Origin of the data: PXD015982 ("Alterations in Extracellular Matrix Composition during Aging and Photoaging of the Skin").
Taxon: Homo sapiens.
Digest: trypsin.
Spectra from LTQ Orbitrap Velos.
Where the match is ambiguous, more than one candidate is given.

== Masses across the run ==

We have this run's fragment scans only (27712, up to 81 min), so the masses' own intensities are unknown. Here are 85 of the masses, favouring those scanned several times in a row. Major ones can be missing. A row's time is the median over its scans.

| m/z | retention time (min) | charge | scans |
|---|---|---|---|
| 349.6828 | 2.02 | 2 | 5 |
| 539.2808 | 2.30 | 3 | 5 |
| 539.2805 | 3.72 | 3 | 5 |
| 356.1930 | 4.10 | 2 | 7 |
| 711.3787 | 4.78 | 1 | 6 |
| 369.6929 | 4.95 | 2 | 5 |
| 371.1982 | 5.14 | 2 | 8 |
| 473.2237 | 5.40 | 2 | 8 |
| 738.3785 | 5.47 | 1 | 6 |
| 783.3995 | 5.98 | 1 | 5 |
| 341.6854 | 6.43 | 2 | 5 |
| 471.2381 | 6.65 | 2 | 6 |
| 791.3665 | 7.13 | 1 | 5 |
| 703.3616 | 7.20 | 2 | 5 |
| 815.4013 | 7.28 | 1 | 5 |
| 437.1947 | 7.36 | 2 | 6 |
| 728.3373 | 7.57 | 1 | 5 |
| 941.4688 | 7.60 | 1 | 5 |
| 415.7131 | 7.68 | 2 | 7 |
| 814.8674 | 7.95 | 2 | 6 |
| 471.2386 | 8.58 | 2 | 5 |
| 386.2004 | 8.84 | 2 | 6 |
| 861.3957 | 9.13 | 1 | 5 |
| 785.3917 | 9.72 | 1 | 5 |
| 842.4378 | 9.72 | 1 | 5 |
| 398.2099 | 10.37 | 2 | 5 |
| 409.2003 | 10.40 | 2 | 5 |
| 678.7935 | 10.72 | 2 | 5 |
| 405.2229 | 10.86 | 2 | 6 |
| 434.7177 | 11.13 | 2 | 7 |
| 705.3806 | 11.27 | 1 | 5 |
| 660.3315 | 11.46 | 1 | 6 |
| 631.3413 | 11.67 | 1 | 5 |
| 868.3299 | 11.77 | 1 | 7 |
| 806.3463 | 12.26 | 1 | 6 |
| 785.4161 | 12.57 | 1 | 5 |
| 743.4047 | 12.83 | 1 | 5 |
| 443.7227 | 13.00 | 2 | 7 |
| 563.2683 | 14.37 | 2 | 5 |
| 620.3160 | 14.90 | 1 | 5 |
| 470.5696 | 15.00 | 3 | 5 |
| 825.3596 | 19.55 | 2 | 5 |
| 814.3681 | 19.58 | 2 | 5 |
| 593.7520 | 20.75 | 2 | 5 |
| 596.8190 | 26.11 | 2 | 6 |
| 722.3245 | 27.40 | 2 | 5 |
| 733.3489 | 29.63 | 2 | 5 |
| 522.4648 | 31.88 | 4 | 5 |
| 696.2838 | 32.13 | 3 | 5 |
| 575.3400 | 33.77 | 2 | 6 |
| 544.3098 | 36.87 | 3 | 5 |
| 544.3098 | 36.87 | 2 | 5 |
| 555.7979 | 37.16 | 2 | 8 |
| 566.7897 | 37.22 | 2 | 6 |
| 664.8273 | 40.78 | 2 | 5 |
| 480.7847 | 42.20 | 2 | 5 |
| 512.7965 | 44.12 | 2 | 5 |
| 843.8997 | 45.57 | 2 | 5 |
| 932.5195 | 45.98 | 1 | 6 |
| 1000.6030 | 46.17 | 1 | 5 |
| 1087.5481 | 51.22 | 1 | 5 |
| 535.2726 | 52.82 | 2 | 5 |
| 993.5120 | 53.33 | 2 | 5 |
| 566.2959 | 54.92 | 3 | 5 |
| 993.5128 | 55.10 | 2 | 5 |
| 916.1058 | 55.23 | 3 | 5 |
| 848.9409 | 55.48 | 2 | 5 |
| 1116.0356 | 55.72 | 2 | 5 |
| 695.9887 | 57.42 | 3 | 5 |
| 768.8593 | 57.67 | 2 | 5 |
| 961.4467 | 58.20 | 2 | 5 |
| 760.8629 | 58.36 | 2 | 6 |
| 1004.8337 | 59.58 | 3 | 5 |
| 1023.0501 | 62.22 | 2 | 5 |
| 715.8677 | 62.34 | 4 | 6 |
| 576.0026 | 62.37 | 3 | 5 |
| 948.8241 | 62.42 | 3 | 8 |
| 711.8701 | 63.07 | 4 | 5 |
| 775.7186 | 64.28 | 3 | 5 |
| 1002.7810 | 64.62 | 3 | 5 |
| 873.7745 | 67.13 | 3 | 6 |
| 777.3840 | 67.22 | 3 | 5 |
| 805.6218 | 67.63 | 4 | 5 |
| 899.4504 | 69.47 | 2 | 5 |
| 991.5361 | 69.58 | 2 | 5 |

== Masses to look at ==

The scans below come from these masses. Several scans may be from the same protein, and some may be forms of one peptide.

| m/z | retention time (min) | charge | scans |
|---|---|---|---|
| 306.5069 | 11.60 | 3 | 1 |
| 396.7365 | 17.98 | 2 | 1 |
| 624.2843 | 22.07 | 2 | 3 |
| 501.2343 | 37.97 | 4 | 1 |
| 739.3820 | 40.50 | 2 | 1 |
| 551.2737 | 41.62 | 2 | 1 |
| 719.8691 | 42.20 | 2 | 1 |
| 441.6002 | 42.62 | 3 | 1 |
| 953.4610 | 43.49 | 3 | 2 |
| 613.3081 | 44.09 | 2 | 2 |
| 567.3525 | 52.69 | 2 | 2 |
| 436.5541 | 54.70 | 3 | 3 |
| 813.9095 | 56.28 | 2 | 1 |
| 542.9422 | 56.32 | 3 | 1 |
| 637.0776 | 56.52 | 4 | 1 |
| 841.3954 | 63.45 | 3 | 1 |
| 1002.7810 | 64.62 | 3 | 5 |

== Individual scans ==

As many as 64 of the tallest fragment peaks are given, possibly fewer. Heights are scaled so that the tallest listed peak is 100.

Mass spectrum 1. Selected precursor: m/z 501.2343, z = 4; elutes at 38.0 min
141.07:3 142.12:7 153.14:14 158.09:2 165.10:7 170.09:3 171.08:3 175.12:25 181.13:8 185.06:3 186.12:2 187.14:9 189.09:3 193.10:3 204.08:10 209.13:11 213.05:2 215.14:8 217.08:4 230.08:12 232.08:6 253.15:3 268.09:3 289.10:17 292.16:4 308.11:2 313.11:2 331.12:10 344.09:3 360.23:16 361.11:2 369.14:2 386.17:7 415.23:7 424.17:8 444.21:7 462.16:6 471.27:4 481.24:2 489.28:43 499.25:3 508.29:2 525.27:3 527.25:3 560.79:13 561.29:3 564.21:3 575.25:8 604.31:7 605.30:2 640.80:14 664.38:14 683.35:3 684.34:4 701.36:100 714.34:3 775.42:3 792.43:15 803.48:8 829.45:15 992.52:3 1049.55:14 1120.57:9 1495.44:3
Peptide matches:
#1 ITDNMFC[Carbamidomethyl]AGYKPDEGKR - 99%
Source protein: Prothrombin (F2, P00734)
Peak annotations:
141.07 3 ?
142.12 7 ?
153.14 14 ?
158.09 2 y1-NH3
165.10 7 ?
170.09 3 ?
171.08 3 ?
175.12 25 y1
181.13 8 ?
185.06 3 ?
186.12 2 GK internal
187.14 9 a2
189.09 3 TD-CO internal
193.10 3 ?
204.08 10 C[Carbamidomethyl]A-CO internal
209.13 11 ?
213.05 2 ?
215.14 8 b2
217.08 4 TD internal
230.08 12 DN internal
232.08 6 C[Carbamidomethyl]A internal
253.15 3 ?
268.09 3 ?
289.10 17 C[Carbamidomethyl]AG internal
292.16 4 YK internal
308.11 2 FC[Carbamidomethyl] internal
313.11 2 TDN-H2O internal
331.12 10 TDN internal
344.09 3 ?
360.23 16 y3
361.11 2 DNM internal
369.14 2 ?
386.17 7 ?
415.23 7 y7++
424.17 8 ?
444.21 7 b4
462.16 6 TDNM internal
471.27 4 y4-H2O
481.24 2 ?
489.28 43 y4
499.25 3 ?
508.29 2 ?
525.27 3 y9++
527.25 3 PDEGK internal
560.79 13 y10++
561.29 3 ?
564.21 3 ?
575.25 8 b5
604.31 7 y5
605.30 2 ?
640.80 14 y11++
664.38 14 ?
683.35 3 y6-H2O
684.34 4 y6-NH3
701.36 100 y6
714.34 3 y12++
775.42 3 ?
792.43 15 ?
803.48 8 ?
829.45 15 y7
992.52 3 y8
1049.55 14 y9
1120.57 9 y10
1495.44 3 ?

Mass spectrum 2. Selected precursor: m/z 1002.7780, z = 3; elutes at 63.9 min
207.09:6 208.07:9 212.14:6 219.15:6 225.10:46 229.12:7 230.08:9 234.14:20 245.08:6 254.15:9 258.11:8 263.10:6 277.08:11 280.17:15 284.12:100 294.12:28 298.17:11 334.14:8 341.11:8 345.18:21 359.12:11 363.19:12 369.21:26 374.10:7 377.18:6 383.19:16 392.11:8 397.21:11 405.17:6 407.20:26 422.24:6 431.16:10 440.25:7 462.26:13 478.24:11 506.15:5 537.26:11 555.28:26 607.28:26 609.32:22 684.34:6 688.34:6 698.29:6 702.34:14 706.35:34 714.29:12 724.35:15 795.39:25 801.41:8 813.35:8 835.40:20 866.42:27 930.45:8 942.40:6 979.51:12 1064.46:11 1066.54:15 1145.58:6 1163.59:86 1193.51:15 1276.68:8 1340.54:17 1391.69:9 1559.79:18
Peptide matches: no reliable match

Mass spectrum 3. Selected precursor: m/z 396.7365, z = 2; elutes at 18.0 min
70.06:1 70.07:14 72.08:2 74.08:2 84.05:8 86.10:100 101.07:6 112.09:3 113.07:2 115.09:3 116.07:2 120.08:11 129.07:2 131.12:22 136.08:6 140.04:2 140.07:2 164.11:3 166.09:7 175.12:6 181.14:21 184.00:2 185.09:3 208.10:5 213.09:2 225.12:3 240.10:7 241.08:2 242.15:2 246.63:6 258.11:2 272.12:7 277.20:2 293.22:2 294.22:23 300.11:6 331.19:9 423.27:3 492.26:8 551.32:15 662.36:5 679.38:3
Peptide matches:
#1 AGLQELR[Label:13C(6)] - 99%
Source protein: Isoform 3 of Protein NDRG4 (NDRG4, Q9ULP0-3) (or a close relative)
Peak annotations:
70.06 1 ?
70.07 14 ?
72.08 2 ?
74.08 2 ?
84.05 8 immonium E-H2O
86.10 100 immonium L/I
101.07 6 a2
112.09 3 ?
113.07 2 ?
115.09 3 ?
116.07 2 ?
120.08 11 ?
129.07 2 b2
131.12 22 ?
136.08 6 ?
140.04 2 ?
140.07 2 ?
164.11 3 y1-NH3
166.09 7 ?
175.12 6 ?
181.14 21 y1
184.00 2 ?
185.09 3 ?
208.10 5 ?
213.09 2 ?
225.12 3 ?
240.10 7 QE-H2O internal
241.08 2 ?
242.15 2 b3
246.63 6 ?
258.11 2 QE internal
272.12 7 ?
277.20 2 y2-NH3
293.22 2 ?
294.22 23 y2
300.11 6 ?
331.19 9 ?
423.27 3 y3
492.26 8 ?
551.32 15 y4
662.36 5 ?
679.38 3 ?

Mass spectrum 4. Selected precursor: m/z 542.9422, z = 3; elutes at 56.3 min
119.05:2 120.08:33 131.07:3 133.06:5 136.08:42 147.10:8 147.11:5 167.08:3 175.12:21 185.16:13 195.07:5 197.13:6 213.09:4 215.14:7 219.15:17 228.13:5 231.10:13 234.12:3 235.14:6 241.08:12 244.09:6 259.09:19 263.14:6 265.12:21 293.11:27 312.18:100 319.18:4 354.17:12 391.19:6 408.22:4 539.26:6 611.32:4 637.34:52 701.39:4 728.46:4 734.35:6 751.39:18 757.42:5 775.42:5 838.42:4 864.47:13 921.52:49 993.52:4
Peptide matches:
#1 EELVYELNPLDHR - 99%
Source protein: Complement C4-A (C4A, P0C0L4) (or a close relative)
Peak annotations:
119.05 2 ?
120.08 33 ?
131.07 3 ?
133.06 5 ?
136.08 42 immonium Y
147.10 8 ?
147.11 5 ?
167.08 3 ?
175.12 21 y1
185.16 13 ?
195.07 5 ?
197.13 6 ?
213.09 4 ?
215.14 7 ?
219.15 17 ?
228.13 5 LN internal
231.10 13 a2
234.12 3 ?
235.14 6 VY-CO internal
241.08 12 b2-H2O
244.09 6 ?
259.09 19 b2
263.14 6 VY internal
265.12 21 YE-CO internal
293.11 27 YE internal
312.18 100 y2
319.18 4 y5++
354.17 12 b3-H2O
391.19 6 ?
408.22 4 ?
539.26 6 ?
611.32 4 ?
637.34 52 y5
701.39 4 ?
728.46 4 ?
734.35 6 y6-NH3
751.39 18 y6
757.42 5 ?
775.42 5 ?
838.42 4 ?
864.47 13 y7
921.52 49 ?
993.52 4 ?

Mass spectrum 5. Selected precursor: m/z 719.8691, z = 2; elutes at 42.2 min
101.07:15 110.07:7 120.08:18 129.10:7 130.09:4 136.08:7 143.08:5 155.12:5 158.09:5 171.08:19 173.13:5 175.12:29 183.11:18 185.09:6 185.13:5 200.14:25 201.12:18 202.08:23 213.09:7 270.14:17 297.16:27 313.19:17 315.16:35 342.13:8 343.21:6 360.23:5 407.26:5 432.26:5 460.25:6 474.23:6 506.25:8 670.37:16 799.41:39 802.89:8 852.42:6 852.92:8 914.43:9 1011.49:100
Peptide matches:
#1 ISNIPDEYFK[Carbamidomethyl]R - 90%
Source protein: Lumican (LUM, P51884)
Peak annotations:
101.07 15 ?
110.07 7 ?
120.08 18 immonium F
129.10 7 ?
130.09 4 ?
136.08 7 immonium Y
143.08 5 ?
155.12 5 ?
158.09 5 y1-NH3
171.08 19 ?
173.13 5 a2
175.12 29 y1
183.11 18 b2-H2O
185.09 6 PD-CO internal
185.13 5 ?
200.14 25 ?
201.12 18 b2
202.08 23 SN internal
213.09 7 PD internal
270.14 17 ?
297.16 27 b3-H2O
313.19 17 ?
315.16 35 b3
342.13 8 PDE internal
343.21 6 y2-NH3
360.23 5 y2
407.26 5 ?
432.26 5 ?
460.25 6 ?
474.23 6 ?
506.25 8 y7++
670.37 16 y4
799.41 39 y5
802.89 8 ?
852.42 6 ?
852.92 8 ?
914.43 9 y6
1011.49 100 y7

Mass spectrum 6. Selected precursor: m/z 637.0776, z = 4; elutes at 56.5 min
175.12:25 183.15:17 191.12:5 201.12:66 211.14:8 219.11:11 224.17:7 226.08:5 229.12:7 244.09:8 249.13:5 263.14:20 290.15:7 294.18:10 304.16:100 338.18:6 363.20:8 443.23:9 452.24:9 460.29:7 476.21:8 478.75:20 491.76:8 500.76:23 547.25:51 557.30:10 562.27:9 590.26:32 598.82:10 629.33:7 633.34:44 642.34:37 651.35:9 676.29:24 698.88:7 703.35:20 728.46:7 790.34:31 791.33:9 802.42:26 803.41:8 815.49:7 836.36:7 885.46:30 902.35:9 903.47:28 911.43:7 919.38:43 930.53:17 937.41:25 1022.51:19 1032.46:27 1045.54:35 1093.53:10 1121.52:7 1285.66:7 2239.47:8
Peptide matches:
#1 SLDHHIVTPLTSLVIENEAGDER - 99%
Source protein: Inter-alpha-trypsin inhibitor heavy chain H2 (ITIH2, P19823)
Peak annotations:
175.12 25 y1
183.15 17 PL-CO internal
191.12 5 ?
201.12 66 b2
211.14 8 PL internal
219.11 11 ?
224.17 7 ?
226.08 5 EN-H2O internal
229.12 7 LD internal
244.09 8 EN internal
249.13 5 ?
263.14 20 ?
290.15 7 ?
294.18 10 ?
304.16 100 y2
338.18 6 ?
363.20 8 ?
443.23 9 b8-H2O++
452.24 9 b8++
460.29 7 ?
476.21 8 y4
478.75 20 ?
491.76 8 b9-H2O++
500.76 23 b9++
547.25 51 y5
557.30 10 b10++
562.27 9 a5
590.26 32 b5
598.82 10 b11-H2O++
629.33 7 ?
633.34 44 ?
642.34 37 b12-H2O++
651.35 9 b12++
676.29 24 y6
698.88 7 b13-H2O++
703.35 20 b6
728.46 7 ?
790.34 31 y7
791.33 9 ?
802.42 26 b7
803.41 8 ?
815.49 7 ?
836.36 7 ?
885.46 30 b8-H2O
902.35 9 y8-NH3
903.47 28 b8
911.43 7 ?
919.38 43 y8
930.53 17 ?
937.41 25 ?
1022.51 19 ?
1032.46 27 y9
1045.54 35 ?
1093.53 10 ?
1121.52 7 ?
1285.66 7 ?
2239.47 8 ?

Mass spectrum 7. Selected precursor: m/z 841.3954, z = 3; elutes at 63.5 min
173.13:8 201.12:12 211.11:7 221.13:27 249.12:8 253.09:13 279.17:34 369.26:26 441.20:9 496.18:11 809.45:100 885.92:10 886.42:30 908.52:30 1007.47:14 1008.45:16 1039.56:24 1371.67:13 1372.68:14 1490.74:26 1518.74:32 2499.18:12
Peptide matches:
#1 LVRPEVDVMC[Carbamidomethyl]TAFHDNEETFL - 90%
Source protein: Albumin (ALB, P02768)
Peak annotations:
173.13 8 ?
201.12 12 ?
211.11 7 ?
221.13 27 TF-CO internal
249.12 8 TF internal
253.09 13 HD internal
279.17 34 y2
369.26 26 b3
441.20 9 PEVD internal
496.18 11 HDNE internal
809.45 100 b7
885.92 10 b15++
886.42 30 ?
908.52 30 b8
1007.47 14 b17++
1008.45 16 ?
1039.56 24 b9
1371.67 13 b12
1372.68 14 b12 M+1
1490.74 26 ?
1518.74 32 b13
2499.18 12 ?

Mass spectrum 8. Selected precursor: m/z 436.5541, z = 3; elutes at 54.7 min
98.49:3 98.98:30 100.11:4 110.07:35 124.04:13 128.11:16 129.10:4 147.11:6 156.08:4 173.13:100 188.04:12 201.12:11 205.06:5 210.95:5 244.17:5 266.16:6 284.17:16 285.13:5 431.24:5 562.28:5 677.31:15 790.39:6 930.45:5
Peptide matches:
#1 SIIGM[Oxidation]IDMFHK - 99%
Source protein: Protein S100-A7 (S100A7, P31151) (or a close relative)
Peak annotations:
98.49 3 ?
98.98 30 ?
100.11 4 ?
110.07 35 immonium H
124.04 13 ?
128.11 16 ?
129.10 4 y1-H2O
147.11 6 y1
156.08 4 ?
173.13 100 a2
188.04 12 ?
201.12 11 b2
205.06 5 GM[Oxidation] internal
210.95 5 ?
244.17 5 ?
266.16 6 y2-H2O
284.17 16 y2
285.13 5 FH internal
431.24 5 y3
562.28 5 y4
677.31 15 y5
790.39 6 y6
930.45 5 y8-CH4SO

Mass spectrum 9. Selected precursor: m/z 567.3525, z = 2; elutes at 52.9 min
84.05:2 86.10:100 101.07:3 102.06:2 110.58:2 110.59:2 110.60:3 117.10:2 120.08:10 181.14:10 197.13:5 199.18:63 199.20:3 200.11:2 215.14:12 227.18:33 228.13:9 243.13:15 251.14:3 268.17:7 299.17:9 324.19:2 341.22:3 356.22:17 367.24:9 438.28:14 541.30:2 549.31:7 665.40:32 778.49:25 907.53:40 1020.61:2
Peptide matches:
#1 LLELHTYLK[Label:2H(4)] - 75%
#2 other - 25%
Source protein: Dynein axonemal heavy chain 2 (DNAH2, Q9P225), if the peptide is right
Peak annotations:
84.05 2 immonium E-H2O
86.10 100 immonium L/I
101.07 3 ?
102.06 2 immonium E
110.58 2 ?
110.59 2 ?
110.60 3 ?
117.10 2 ?
120.08 10 ?
181.14 10 ?
197.13 5 ?
199.18 63 a2
199.20 3 ?
200.11 2 ?
215.14 12 ?
227.18 33 b2
228.13 9 ?
243.13 15 ?
251.14 3 ?
268.17 7 ?
299.17 9 ?
324.19 2 y5-H2O++
341.22 3 ?
356.22 17 b3
367.24 9 ?
438.28 14 ?
541.30 2 ?
549.31 7 ?
665.40 32 y5
778.49 25 y6
907.53 40 y7
1020.61 2 y8

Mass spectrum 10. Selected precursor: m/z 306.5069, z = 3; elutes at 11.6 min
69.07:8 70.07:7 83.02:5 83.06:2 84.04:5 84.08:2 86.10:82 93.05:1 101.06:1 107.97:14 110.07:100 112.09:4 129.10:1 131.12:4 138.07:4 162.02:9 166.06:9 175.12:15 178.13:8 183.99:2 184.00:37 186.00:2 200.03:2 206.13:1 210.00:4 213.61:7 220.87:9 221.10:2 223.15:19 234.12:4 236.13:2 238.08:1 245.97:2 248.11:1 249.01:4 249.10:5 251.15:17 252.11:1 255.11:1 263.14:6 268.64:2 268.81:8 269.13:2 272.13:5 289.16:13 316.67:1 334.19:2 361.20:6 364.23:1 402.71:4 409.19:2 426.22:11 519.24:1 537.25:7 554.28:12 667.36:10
Peptide matches:
#1 IHLQHNR - 99%
Source protein: Lumican (LUM, P51884)
Peak annotations:
69.07 8 ?
70.07 7 ?
83.02 5 ?
83.06 2 ?
84.04 5 immonium Q-NH3
84.08 2 ?
86.10 82 immonium L/I
93.05 1 ?
101.06 1 ?
107.97 14 ?
110.07 100 immonium H
112.09 4 immonium R-NH3
129.10 1 ?
131.12 4 ?
138.07 4 ?
162.02 9 ?
166.06 9 ?
175.12 15 y1
178.13 8 ?
183.99 2 ?
184.00 37 ?
186.00 2 ?
200.03 2 ?
206.13 1 ?
210.00 4 ?
213.61 7 y3++
220.87 9 ?
221.10 2 ?
223.15 19 a2
234.12 4 ?
236.13 2 ?
238.08 1 ?
245.97 2 ?
248.11 1 ?
249.01 4 ?
249.10 5 ?
251.15 17 b2
252.11 1 HN internal
255.11 1 ?
263.14 6 ?
268.64 2 ?
268.81 8 y6+++
269.13 2 ?
272.13 5 y2-NH3
289.16 13 y2
316.67 1 ?
334.19 2 y5++
361.20 6 ?
364.23 1 b3
402.71 4 y6++
409.19 2 y3-NH3
426.22 11 y3
519.24 1 ?
537.25 7 y4-NH3
554.28 12 y4
667.36 10 y5

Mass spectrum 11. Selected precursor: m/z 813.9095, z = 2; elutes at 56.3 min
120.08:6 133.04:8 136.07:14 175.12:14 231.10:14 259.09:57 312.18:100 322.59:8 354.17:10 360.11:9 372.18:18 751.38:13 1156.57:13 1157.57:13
Same neutral mass as scan 4, at another charge and at about the same time. Shared peaks include that scan's b2, y1, y2 and y6.
Peptide matches:
#1 EELVYELNPLDHR - 99%
Source protein: Complement C4-A (C4A, P0C0L4) (or a close relative)
Peak annotations:
120.08 6 ?
133.04 8 ?
136.07 14 immonium Y
175.12 14 y1
231.10 14 a2
259.09 57 b2
312.18 100 y2
322.59 8 ?
354.17 10 b3-H2O
360.11 9 ?
372.18 18 b3
751.38 13 y6
1156.57 13 y9
1157.57 13 y9 M+1

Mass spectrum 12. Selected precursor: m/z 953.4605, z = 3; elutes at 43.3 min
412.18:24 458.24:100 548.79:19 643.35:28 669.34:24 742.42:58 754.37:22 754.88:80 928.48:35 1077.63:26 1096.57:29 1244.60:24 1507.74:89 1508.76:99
Peptide matches:
#1 GEQGPP[Oxidation]GPP[Oxidation]GFQGLP[Oxidation]GPSGPAGEVGKPGER - 30%
#2 other - 70%
Source protein: Collagen alpha-2(I) chain (COL1A2, P08123), if the peptide is right
Peak annotations:
412.18 24 EQGP internal
458.24 100 y4
548.79 19 y11++
643.35 28 y6
669.34 24 y14++
742.42 58 y7
754.37 22 y16++
754.88 80 ?
928.48 35 y9
1077.63 26 ?
1096.57 29 y11
1244.60 24 ?
1507.74 89 y16
1508.76 99 ?

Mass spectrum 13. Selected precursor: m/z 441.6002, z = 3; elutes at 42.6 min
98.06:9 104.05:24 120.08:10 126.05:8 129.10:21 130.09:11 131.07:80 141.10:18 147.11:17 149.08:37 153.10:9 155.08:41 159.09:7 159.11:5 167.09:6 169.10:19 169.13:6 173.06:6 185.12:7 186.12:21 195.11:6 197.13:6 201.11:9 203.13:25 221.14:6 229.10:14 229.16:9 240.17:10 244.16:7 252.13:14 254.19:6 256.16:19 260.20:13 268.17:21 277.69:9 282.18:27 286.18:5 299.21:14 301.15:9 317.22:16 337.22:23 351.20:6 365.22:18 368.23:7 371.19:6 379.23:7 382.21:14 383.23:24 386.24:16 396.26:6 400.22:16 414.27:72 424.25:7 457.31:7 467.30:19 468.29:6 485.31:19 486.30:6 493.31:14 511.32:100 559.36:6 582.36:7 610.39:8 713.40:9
Peptide matches:
#1 LK[Carbamidomethyl]SVPMVPPGIK - 65%
#2 [Carbamidomethyl]-LKSVPMVPPGIK - 10%
#3 other - 25%
The fragments leave the site open.
Source protein: Lumican (LUM, P51884), if the peptide is right
Peak annotations (top candidate):
98.06 9 ?
104.05 24 immonium M
120.08 10 ?
126.05 8 ?
129.10 21 y1-H2O
130.09 11 y1-NH3
131.07 80 ?
141.10 18 b2-H2O++
147.11 17 y1
149.08 37 ?
153.10 9 ?
155.08 41 PG internal
159.09 7 ?
159.11 5 y3++
167.09 6 ?
169.10 19 ?
169.13 6 VP-CO internal
173.06 6 ?
185.12 7 ?
186.12 21 ?
195.11 6 PP internal
197.13 6 VP internal
201.11 9 PM-CO internal
203.13 25 ?
221.14 6 ?
229.10 14 PM internal
229.16 9 ?
240.17 10 ?
244.16 7 ?
252.13 14 PPG internal
254.19 6 ?
256.16 19 y5++
260.20 13 y2
268.17 21 PGI internal
277.69 9 ?
282.18 27 b2-NH3
286.18 5 ?
299.21 14 b2
301.15 9 ?
317.22 16 y3
337.22 23 ?
351.20 6 VPPG internal
365.22 18 PPGI internal
368.23 7 b3-H2O
371.19 6 ?
379.23 7 ?
382.21 14 ?
383.23 24 ?
386.24 16 b3
396.26 6 y4-H2O
400.22 16 ?
414.27 72 y4
424.25 7 ?
457.31 7 a4
467.30 19 b4-H2O
468.29 6 ?
485.31 19 b4
486.30 6 ?
493.31 14 ?
511.32 100 y5
559.36 6 ?
582.36 7 b5
610.39 8 y6
713.40 9 b6

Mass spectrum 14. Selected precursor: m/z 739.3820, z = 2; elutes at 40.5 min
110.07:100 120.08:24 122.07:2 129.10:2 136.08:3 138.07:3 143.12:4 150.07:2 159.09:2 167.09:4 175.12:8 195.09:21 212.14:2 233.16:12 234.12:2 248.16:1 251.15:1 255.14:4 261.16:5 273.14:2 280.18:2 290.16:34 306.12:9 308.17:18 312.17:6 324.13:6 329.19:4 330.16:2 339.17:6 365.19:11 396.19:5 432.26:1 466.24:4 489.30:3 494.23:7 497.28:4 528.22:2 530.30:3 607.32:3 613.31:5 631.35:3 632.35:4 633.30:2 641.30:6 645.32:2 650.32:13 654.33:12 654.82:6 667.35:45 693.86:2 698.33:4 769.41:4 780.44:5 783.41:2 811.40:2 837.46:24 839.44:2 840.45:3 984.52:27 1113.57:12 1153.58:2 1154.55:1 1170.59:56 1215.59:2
Peptide matches:
#1 GLHGEFGLP[Oxidation]GPAGPR - 75%
#2 other - 25%
Source protein: Collagen alpha-2(I) chain (COL1A2, P08123), if the peptide is right
Peak annotations:
110.07 100 immonium H
120.08 24 immonium F
122.07 2 ?
129.10 2 ?
136.08 3 ?
138.07 3 ?
143.12 4 a2
150.07 2 ?
159.09 2 ?
167.09 4 HG-CO internal
175.12 8 y1
195.09 21 HG internal
212.14 2 ?
233.16 12 ?
234.12 2 ?
248.16 1 ?
251.15 1 LH internal
255.14 4 y2-NH3
261.16 5 ?
273.14 2 ?
280.18 2 a3
290.16 34 b3-H2O
306.12 9 HGE-H2O internal
308.17 18 b3
312.17 6 y3-NH3
324.13 6 HGE internal
329.19 4 y3
330.16 2 ?
339.17 6 P[Oxidation]GPA internal
365.19 11 b4
396.19 5 P[Oxidation]GPAG internal
432.26 1 ?
466.24 4 a5
489.30 3 ?
494.23 7 b5
497.28 4 y5
528.22 2 ?
530.30 3 ?
607.32 3 ?
613.31 5 a6
631.35 3 ?
632.35 4 ?
633.30 2 ?
641.30 6 b6
645.32 2 y13-H2O++
650.32 13 y7-NH3
654.33 12 y13++
654.82 6 ?
667.35 45 y7
693.86 2 ?
698.33 4 b7
769.41 4 ?
780.44 5 y8
783.41 2 a8
811.40 2 b8
837.46 24 y9
839.44 2 ?
840.45 3 ?
984.52 27 y10
1113.57 12 y11
1153.58 2 ?
1154.55 1 ?
1170.59 56 y12
1215.59 2 ?

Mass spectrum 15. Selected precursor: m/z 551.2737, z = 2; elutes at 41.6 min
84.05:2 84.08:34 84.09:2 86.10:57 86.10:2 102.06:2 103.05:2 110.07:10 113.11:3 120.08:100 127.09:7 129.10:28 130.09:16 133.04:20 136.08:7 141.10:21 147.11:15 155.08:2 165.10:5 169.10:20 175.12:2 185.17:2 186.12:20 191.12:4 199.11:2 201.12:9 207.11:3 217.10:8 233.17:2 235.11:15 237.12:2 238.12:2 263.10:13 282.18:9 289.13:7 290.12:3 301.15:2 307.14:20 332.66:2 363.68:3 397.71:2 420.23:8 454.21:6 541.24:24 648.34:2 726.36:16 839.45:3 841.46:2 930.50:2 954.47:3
Peptide matches:
#1 FDIK[Carbamidomethyl]SFC[Carbamidomethyl]K - 90%
Source protein: Lumican (LUM, P51884)
Peak annotations:
84.05 2 ?
84.08 34 immonium K-NH3
84.09 2 ?
86.10 57 immonium L/I
86.10 2 ?
102.06 2 ?
103.05 2 ?
110.07 10 ?
113.11 3 ?
120.08 100 immonium F
127.09 7 ?
129.10 28 y1-H2O
130.09 16 y1-NH3
133.04 20 immonium C(cam)
136.08 7 ?
141.10 21 ?
147.11 15 y1
155.08 2 ?
165.10 5 ?
169.10 20 ?
175.12 2 ?
185.17 2 ?
186.12 20 ?
191.12 4 ?
199.11 2 ?
201.12 9 ?
207.11 3 ?
217.10 8 ?
233.17 2 ?
235.11 15 a2
237.12 2 ?
238.12 2 ?
263.10 13 b2
282.18 9 ?
289.13 7 y2-H2O
290.12 3 y2-NH3
301.15 2 ?
307.14 20 y2
332.66 2 ?
363.68 3 y5++
397.71 2 ?
420.23 8 y6++
454.21 6 y3
541.24 24 y4
648.34 2 b5
726.36 16 y5
839.45 3 y6
841.46 2 ?
930.50 2 ?
954.47 3 y7

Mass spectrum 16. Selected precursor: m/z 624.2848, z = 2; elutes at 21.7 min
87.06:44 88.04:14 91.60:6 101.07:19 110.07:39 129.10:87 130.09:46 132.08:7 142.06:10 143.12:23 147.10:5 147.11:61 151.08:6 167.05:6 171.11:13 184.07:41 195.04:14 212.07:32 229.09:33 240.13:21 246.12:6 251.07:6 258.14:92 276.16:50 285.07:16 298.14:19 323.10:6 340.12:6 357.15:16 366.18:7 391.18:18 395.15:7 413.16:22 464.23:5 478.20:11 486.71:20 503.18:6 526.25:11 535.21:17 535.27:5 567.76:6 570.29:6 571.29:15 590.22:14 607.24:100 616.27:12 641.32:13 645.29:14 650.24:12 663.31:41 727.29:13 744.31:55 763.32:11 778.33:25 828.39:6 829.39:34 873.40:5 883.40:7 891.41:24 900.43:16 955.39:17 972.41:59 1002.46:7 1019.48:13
Peptide matches:
#1 NNQIDHIDEK, carrying a sodium ion in place of a proton (+21.982 Da) at an undetermined site - 90%
Source protein: Lumican (LUM, P51884)
Peak annotations:
87.06 44 a1
88.04 14 immonium D
91.60 6 ?
101.07 19 immonium Q
110.07 39 immonium H
129.10 87 y1-H2O
130.09 46 y1-NH3
132.08 7 ?
142.06 10 ?
143.12 23 ?
147.10 5 ?
147.11 61 y1
151.08 6 ?
167.05 6 ?
171.11 13 ?
184.07 41 ?
195.04 14 ?
212.07 32 b2-NH3
229.09 33 b2
240.13 21 ?
246.12 6 ?
251.07 6 ?
258.14 92 y2-H2O
276.16 50 y2
285.07 16 ?
298.14 19 ?
323.10 6 ?
340.12 6 b3-NH3
357.15 16 b3
366.18 7 IDH internal
391.18 18 ?
395.15 7 y3-H2O
413.16 22 y3
464.23 5 ?
478.20 11 b8-NH3++
486.71 20 b8++
503.18 6 DHID[Cation:Na] internal
526.25 11 y4
535.21 17 ?
535.27 5 ?
567.76 6 ?
570.29 6 ?
571.29 15 ?
590.22 14 ?
607.24 100 ?
616.27 12 ?
641.32 13 ?
645.29 14 y5-H2O
650.24 12 ?
663.31 41 y5
727.29 13 ?
744.31 55 ?
763.32 11 ?
778.33 25 y6
828.39 6 ?
829.39 34 ?
873.40 5 y7-H2O
883.40 7 ?
891.41 24 ?
900.43 16 ?
955.39 17 b8-NH3
972.41 59 b8
1002.46 7 y8-NH3
1019.48 13 y8

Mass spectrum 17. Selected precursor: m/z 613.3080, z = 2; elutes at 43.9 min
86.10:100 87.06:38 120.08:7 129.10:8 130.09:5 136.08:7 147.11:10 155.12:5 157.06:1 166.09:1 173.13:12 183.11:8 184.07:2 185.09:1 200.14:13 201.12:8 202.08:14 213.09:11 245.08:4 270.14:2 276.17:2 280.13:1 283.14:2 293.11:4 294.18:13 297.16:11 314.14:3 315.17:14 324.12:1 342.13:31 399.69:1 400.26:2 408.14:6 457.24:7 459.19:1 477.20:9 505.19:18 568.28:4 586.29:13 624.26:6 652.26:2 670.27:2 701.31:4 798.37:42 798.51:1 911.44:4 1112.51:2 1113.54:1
Relative to scan 5, the neutral mass is about 213.12 Da lighter. The peaks in common include that scan's b2 and b3. Moved by the same mass: that scan's y2 to 147.11 (y1 here), y4 to 457.24 (y3 here), y5 to 586.29 (y4 here), y6 to 701.31 (y5 here), y7 to 798.37 (y6 here).
Peptide matches:
#1 ISNIPDEYFK - 99%
Source protein: Lumican (LUM, P51884)
Peak annotations:
86.10 100 immonium L/I
87.06 38 immonium N
120.08 7 immonium F
129.10 8 y1-H2O
130.09 5 y1-NH3
136.08 7 immonium Y
147.11 10 y1
155.12 5 ?
157.06 1 ?
166.09 1 ?
173.13 12 a2
183.11 8 b2-H2O
184.07 2 SN-H2O internal
185.09 1 PD-CO internal
200.14 13 ?
201.12 8 b2
202.08 14 SN internal
213.09 11 PD internal
245.08 4 DE internal
270.14 2 ?
276.17 2 y2-H2O
280.13 1 ?
283.14 2 ?
293.11 4 EY internal
294.18 13 y2
297.16 11 b3-H2O
314.14 3 ?
315.17 14 b3
324.12 1 PDE-H2O internal
342.13 31 PDE internal
399.69 1 y6++
400.26 2 ?
408.14 6 DEY internal
457.24 7 y3
459.19 1 ?
477.20 9 ?
505.19 18 PDEY internal
568.28 4 y4-H2O
586.29 13 y4
624.26 6 ?
652.26 2 PDEYF internal
670.27 2 ?
701.31 4 y5
798.37 42 y6
798.51 1 ?
911.44 4 y7
1112.51 2 ?
1113.54 1 ?

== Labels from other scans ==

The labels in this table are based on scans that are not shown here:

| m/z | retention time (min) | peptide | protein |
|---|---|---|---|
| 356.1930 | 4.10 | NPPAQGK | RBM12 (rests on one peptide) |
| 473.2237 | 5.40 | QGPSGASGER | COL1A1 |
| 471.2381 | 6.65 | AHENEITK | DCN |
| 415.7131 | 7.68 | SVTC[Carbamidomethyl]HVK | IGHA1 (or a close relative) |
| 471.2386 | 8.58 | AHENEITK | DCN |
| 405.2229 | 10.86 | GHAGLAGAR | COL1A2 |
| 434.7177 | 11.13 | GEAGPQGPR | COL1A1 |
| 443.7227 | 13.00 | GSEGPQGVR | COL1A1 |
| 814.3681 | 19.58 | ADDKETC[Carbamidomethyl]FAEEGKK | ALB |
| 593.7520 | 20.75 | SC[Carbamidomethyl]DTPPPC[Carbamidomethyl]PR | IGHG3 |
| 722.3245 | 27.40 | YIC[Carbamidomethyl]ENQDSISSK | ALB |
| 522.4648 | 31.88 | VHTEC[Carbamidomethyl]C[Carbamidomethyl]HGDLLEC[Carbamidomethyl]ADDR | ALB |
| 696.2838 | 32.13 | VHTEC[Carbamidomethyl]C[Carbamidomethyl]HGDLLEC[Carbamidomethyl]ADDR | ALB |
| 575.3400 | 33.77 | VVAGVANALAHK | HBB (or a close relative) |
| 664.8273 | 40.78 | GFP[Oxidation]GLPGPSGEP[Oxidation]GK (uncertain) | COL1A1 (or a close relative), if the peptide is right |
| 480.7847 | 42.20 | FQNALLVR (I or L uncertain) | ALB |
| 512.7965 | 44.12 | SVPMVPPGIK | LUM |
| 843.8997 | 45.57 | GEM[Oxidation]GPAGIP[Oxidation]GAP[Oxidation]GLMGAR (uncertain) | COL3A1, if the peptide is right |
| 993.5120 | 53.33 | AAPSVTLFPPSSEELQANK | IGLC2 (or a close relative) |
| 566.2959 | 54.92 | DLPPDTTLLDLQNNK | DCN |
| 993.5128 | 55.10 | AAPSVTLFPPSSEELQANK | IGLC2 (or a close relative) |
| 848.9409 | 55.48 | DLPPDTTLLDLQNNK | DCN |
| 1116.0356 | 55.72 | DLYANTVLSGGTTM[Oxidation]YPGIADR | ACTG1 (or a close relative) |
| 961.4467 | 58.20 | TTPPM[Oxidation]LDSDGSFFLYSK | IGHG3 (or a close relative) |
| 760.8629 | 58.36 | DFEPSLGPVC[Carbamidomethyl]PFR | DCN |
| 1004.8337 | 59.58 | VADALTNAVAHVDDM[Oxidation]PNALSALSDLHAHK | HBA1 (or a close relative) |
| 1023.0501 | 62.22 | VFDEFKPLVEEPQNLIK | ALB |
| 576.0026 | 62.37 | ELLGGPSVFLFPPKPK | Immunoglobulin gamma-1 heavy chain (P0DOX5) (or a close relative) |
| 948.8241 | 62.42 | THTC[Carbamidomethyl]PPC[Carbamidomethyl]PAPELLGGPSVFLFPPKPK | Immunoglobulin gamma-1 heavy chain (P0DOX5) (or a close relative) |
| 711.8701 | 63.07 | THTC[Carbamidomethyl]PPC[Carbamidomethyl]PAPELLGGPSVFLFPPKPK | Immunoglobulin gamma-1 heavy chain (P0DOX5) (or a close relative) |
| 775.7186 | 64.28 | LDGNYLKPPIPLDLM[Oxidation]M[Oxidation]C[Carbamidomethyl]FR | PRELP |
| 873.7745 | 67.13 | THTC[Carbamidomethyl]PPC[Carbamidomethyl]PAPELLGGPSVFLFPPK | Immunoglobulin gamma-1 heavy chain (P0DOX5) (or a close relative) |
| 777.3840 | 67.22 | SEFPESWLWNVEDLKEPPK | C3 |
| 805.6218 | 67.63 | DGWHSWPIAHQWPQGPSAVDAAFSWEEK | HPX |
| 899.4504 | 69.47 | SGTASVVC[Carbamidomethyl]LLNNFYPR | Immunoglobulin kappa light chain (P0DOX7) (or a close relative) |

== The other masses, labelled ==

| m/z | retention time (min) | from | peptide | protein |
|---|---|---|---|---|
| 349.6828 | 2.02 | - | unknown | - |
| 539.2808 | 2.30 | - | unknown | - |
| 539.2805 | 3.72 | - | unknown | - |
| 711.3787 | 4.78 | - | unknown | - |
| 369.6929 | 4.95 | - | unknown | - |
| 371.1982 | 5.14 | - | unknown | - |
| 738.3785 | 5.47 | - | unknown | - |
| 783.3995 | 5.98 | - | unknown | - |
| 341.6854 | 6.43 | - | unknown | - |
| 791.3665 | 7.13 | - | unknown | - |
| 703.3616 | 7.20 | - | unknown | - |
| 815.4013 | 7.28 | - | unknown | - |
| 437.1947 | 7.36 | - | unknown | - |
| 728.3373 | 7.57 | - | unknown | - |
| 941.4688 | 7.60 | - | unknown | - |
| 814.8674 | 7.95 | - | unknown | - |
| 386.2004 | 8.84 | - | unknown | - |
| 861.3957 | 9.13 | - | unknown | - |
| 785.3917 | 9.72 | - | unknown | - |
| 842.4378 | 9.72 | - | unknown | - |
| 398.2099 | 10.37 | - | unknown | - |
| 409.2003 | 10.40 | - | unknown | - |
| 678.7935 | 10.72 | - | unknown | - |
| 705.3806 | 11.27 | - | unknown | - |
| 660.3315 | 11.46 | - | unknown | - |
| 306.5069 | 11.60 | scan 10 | IHLQHNR | LUM |
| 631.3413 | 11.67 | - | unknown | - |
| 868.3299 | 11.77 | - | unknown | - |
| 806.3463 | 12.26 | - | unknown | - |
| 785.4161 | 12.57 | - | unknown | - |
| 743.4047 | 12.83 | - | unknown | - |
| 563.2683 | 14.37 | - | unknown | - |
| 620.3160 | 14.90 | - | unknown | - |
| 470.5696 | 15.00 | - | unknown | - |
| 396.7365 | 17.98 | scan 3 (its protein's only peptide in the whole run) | AGLQELR[Label:13C(6)] | NDRG4 (or a close relative) (rests on one peptide) |
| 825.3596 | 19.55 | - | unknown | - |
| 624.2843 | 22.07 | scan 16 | NNQIDHIDEK plus a sodium ion in place of a proton (+21.982 Da), site not determined | LUM |
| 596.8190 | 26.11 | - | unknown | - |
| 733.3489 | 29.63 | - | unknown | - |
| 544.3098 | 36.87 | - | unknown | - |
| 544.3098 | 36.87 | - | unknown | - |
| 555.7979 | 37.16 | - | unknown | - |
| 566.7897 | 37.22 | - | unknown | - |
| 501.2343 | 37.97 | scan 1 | ITDNMFC[Carbamidomethyl]AGYKPDEGKR | F2 |
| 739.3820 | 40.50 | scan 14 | GLHGEFGLP[Oxidation]GPAGPR (uncertain) | COL1A2, if the peptide is right |
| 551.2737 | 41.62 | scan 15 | FDIK[Carbamidomethyl]SFC[Carbamidomethyl]K | LUM |
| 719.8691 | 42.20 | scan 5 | ISNIPDEYFK[Carbamidomethyl]R | LUM |
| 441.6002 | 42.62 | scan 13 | LK[Carbamidomethyl]SVPMVPPGIK (uncertain) | LUM, if the peptide is right |
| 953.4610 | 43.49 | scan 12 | GEQGPP[Oxidation]GPP[Oxidation]GFQGLP[Oxidation]GPSGPAGEVGKPGER (only a guess) | COL1A2, if the peptide is right |
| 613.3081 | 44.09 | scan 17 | ISNIPDEYFK | LUM |
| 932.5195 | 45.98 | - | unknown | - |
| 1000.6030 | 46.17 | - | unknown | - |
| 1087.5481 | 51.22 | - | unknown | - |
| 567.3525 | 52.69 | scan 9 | LLELHTYLK[Label:2H(4)] (uncertain) | DNAH2, if the peptide is right |
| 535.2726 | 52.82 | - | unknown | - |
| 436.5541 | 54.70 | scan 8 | SIIGM[Oxidation]IDMFHK | S100A7 (or a close relative) |
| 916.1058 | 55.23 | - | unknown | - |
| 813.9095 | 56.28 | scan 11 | EELVYELNPLDHR | C4A (or a close relative) |
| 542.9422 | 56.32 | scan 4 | EELVYELNPLDHR | C4A (or a close relative) |
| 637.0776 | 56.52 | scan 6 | SLDHHIVTPLTSLVIENEAGDER | ITIH2 |
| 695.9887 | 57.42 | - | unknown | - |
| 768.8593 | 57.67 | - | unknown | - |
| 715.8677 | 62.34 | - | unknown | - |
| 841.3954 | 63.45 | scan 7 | LVRPEVDVMC[Carbamidomethyl]TAFHDNEETFL | ALB |
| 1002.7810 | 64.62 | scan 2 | unknown | - |
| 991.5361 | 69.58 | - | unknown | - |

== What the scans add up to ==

- Scans 5, 10, 15, 16 and 17: 5 peptides of Lumican (LUM, P51884). These scans cover residues 75-84, 164-170, 217-227 and 289-296 of its 338 residues. Scan 13 may belong here too.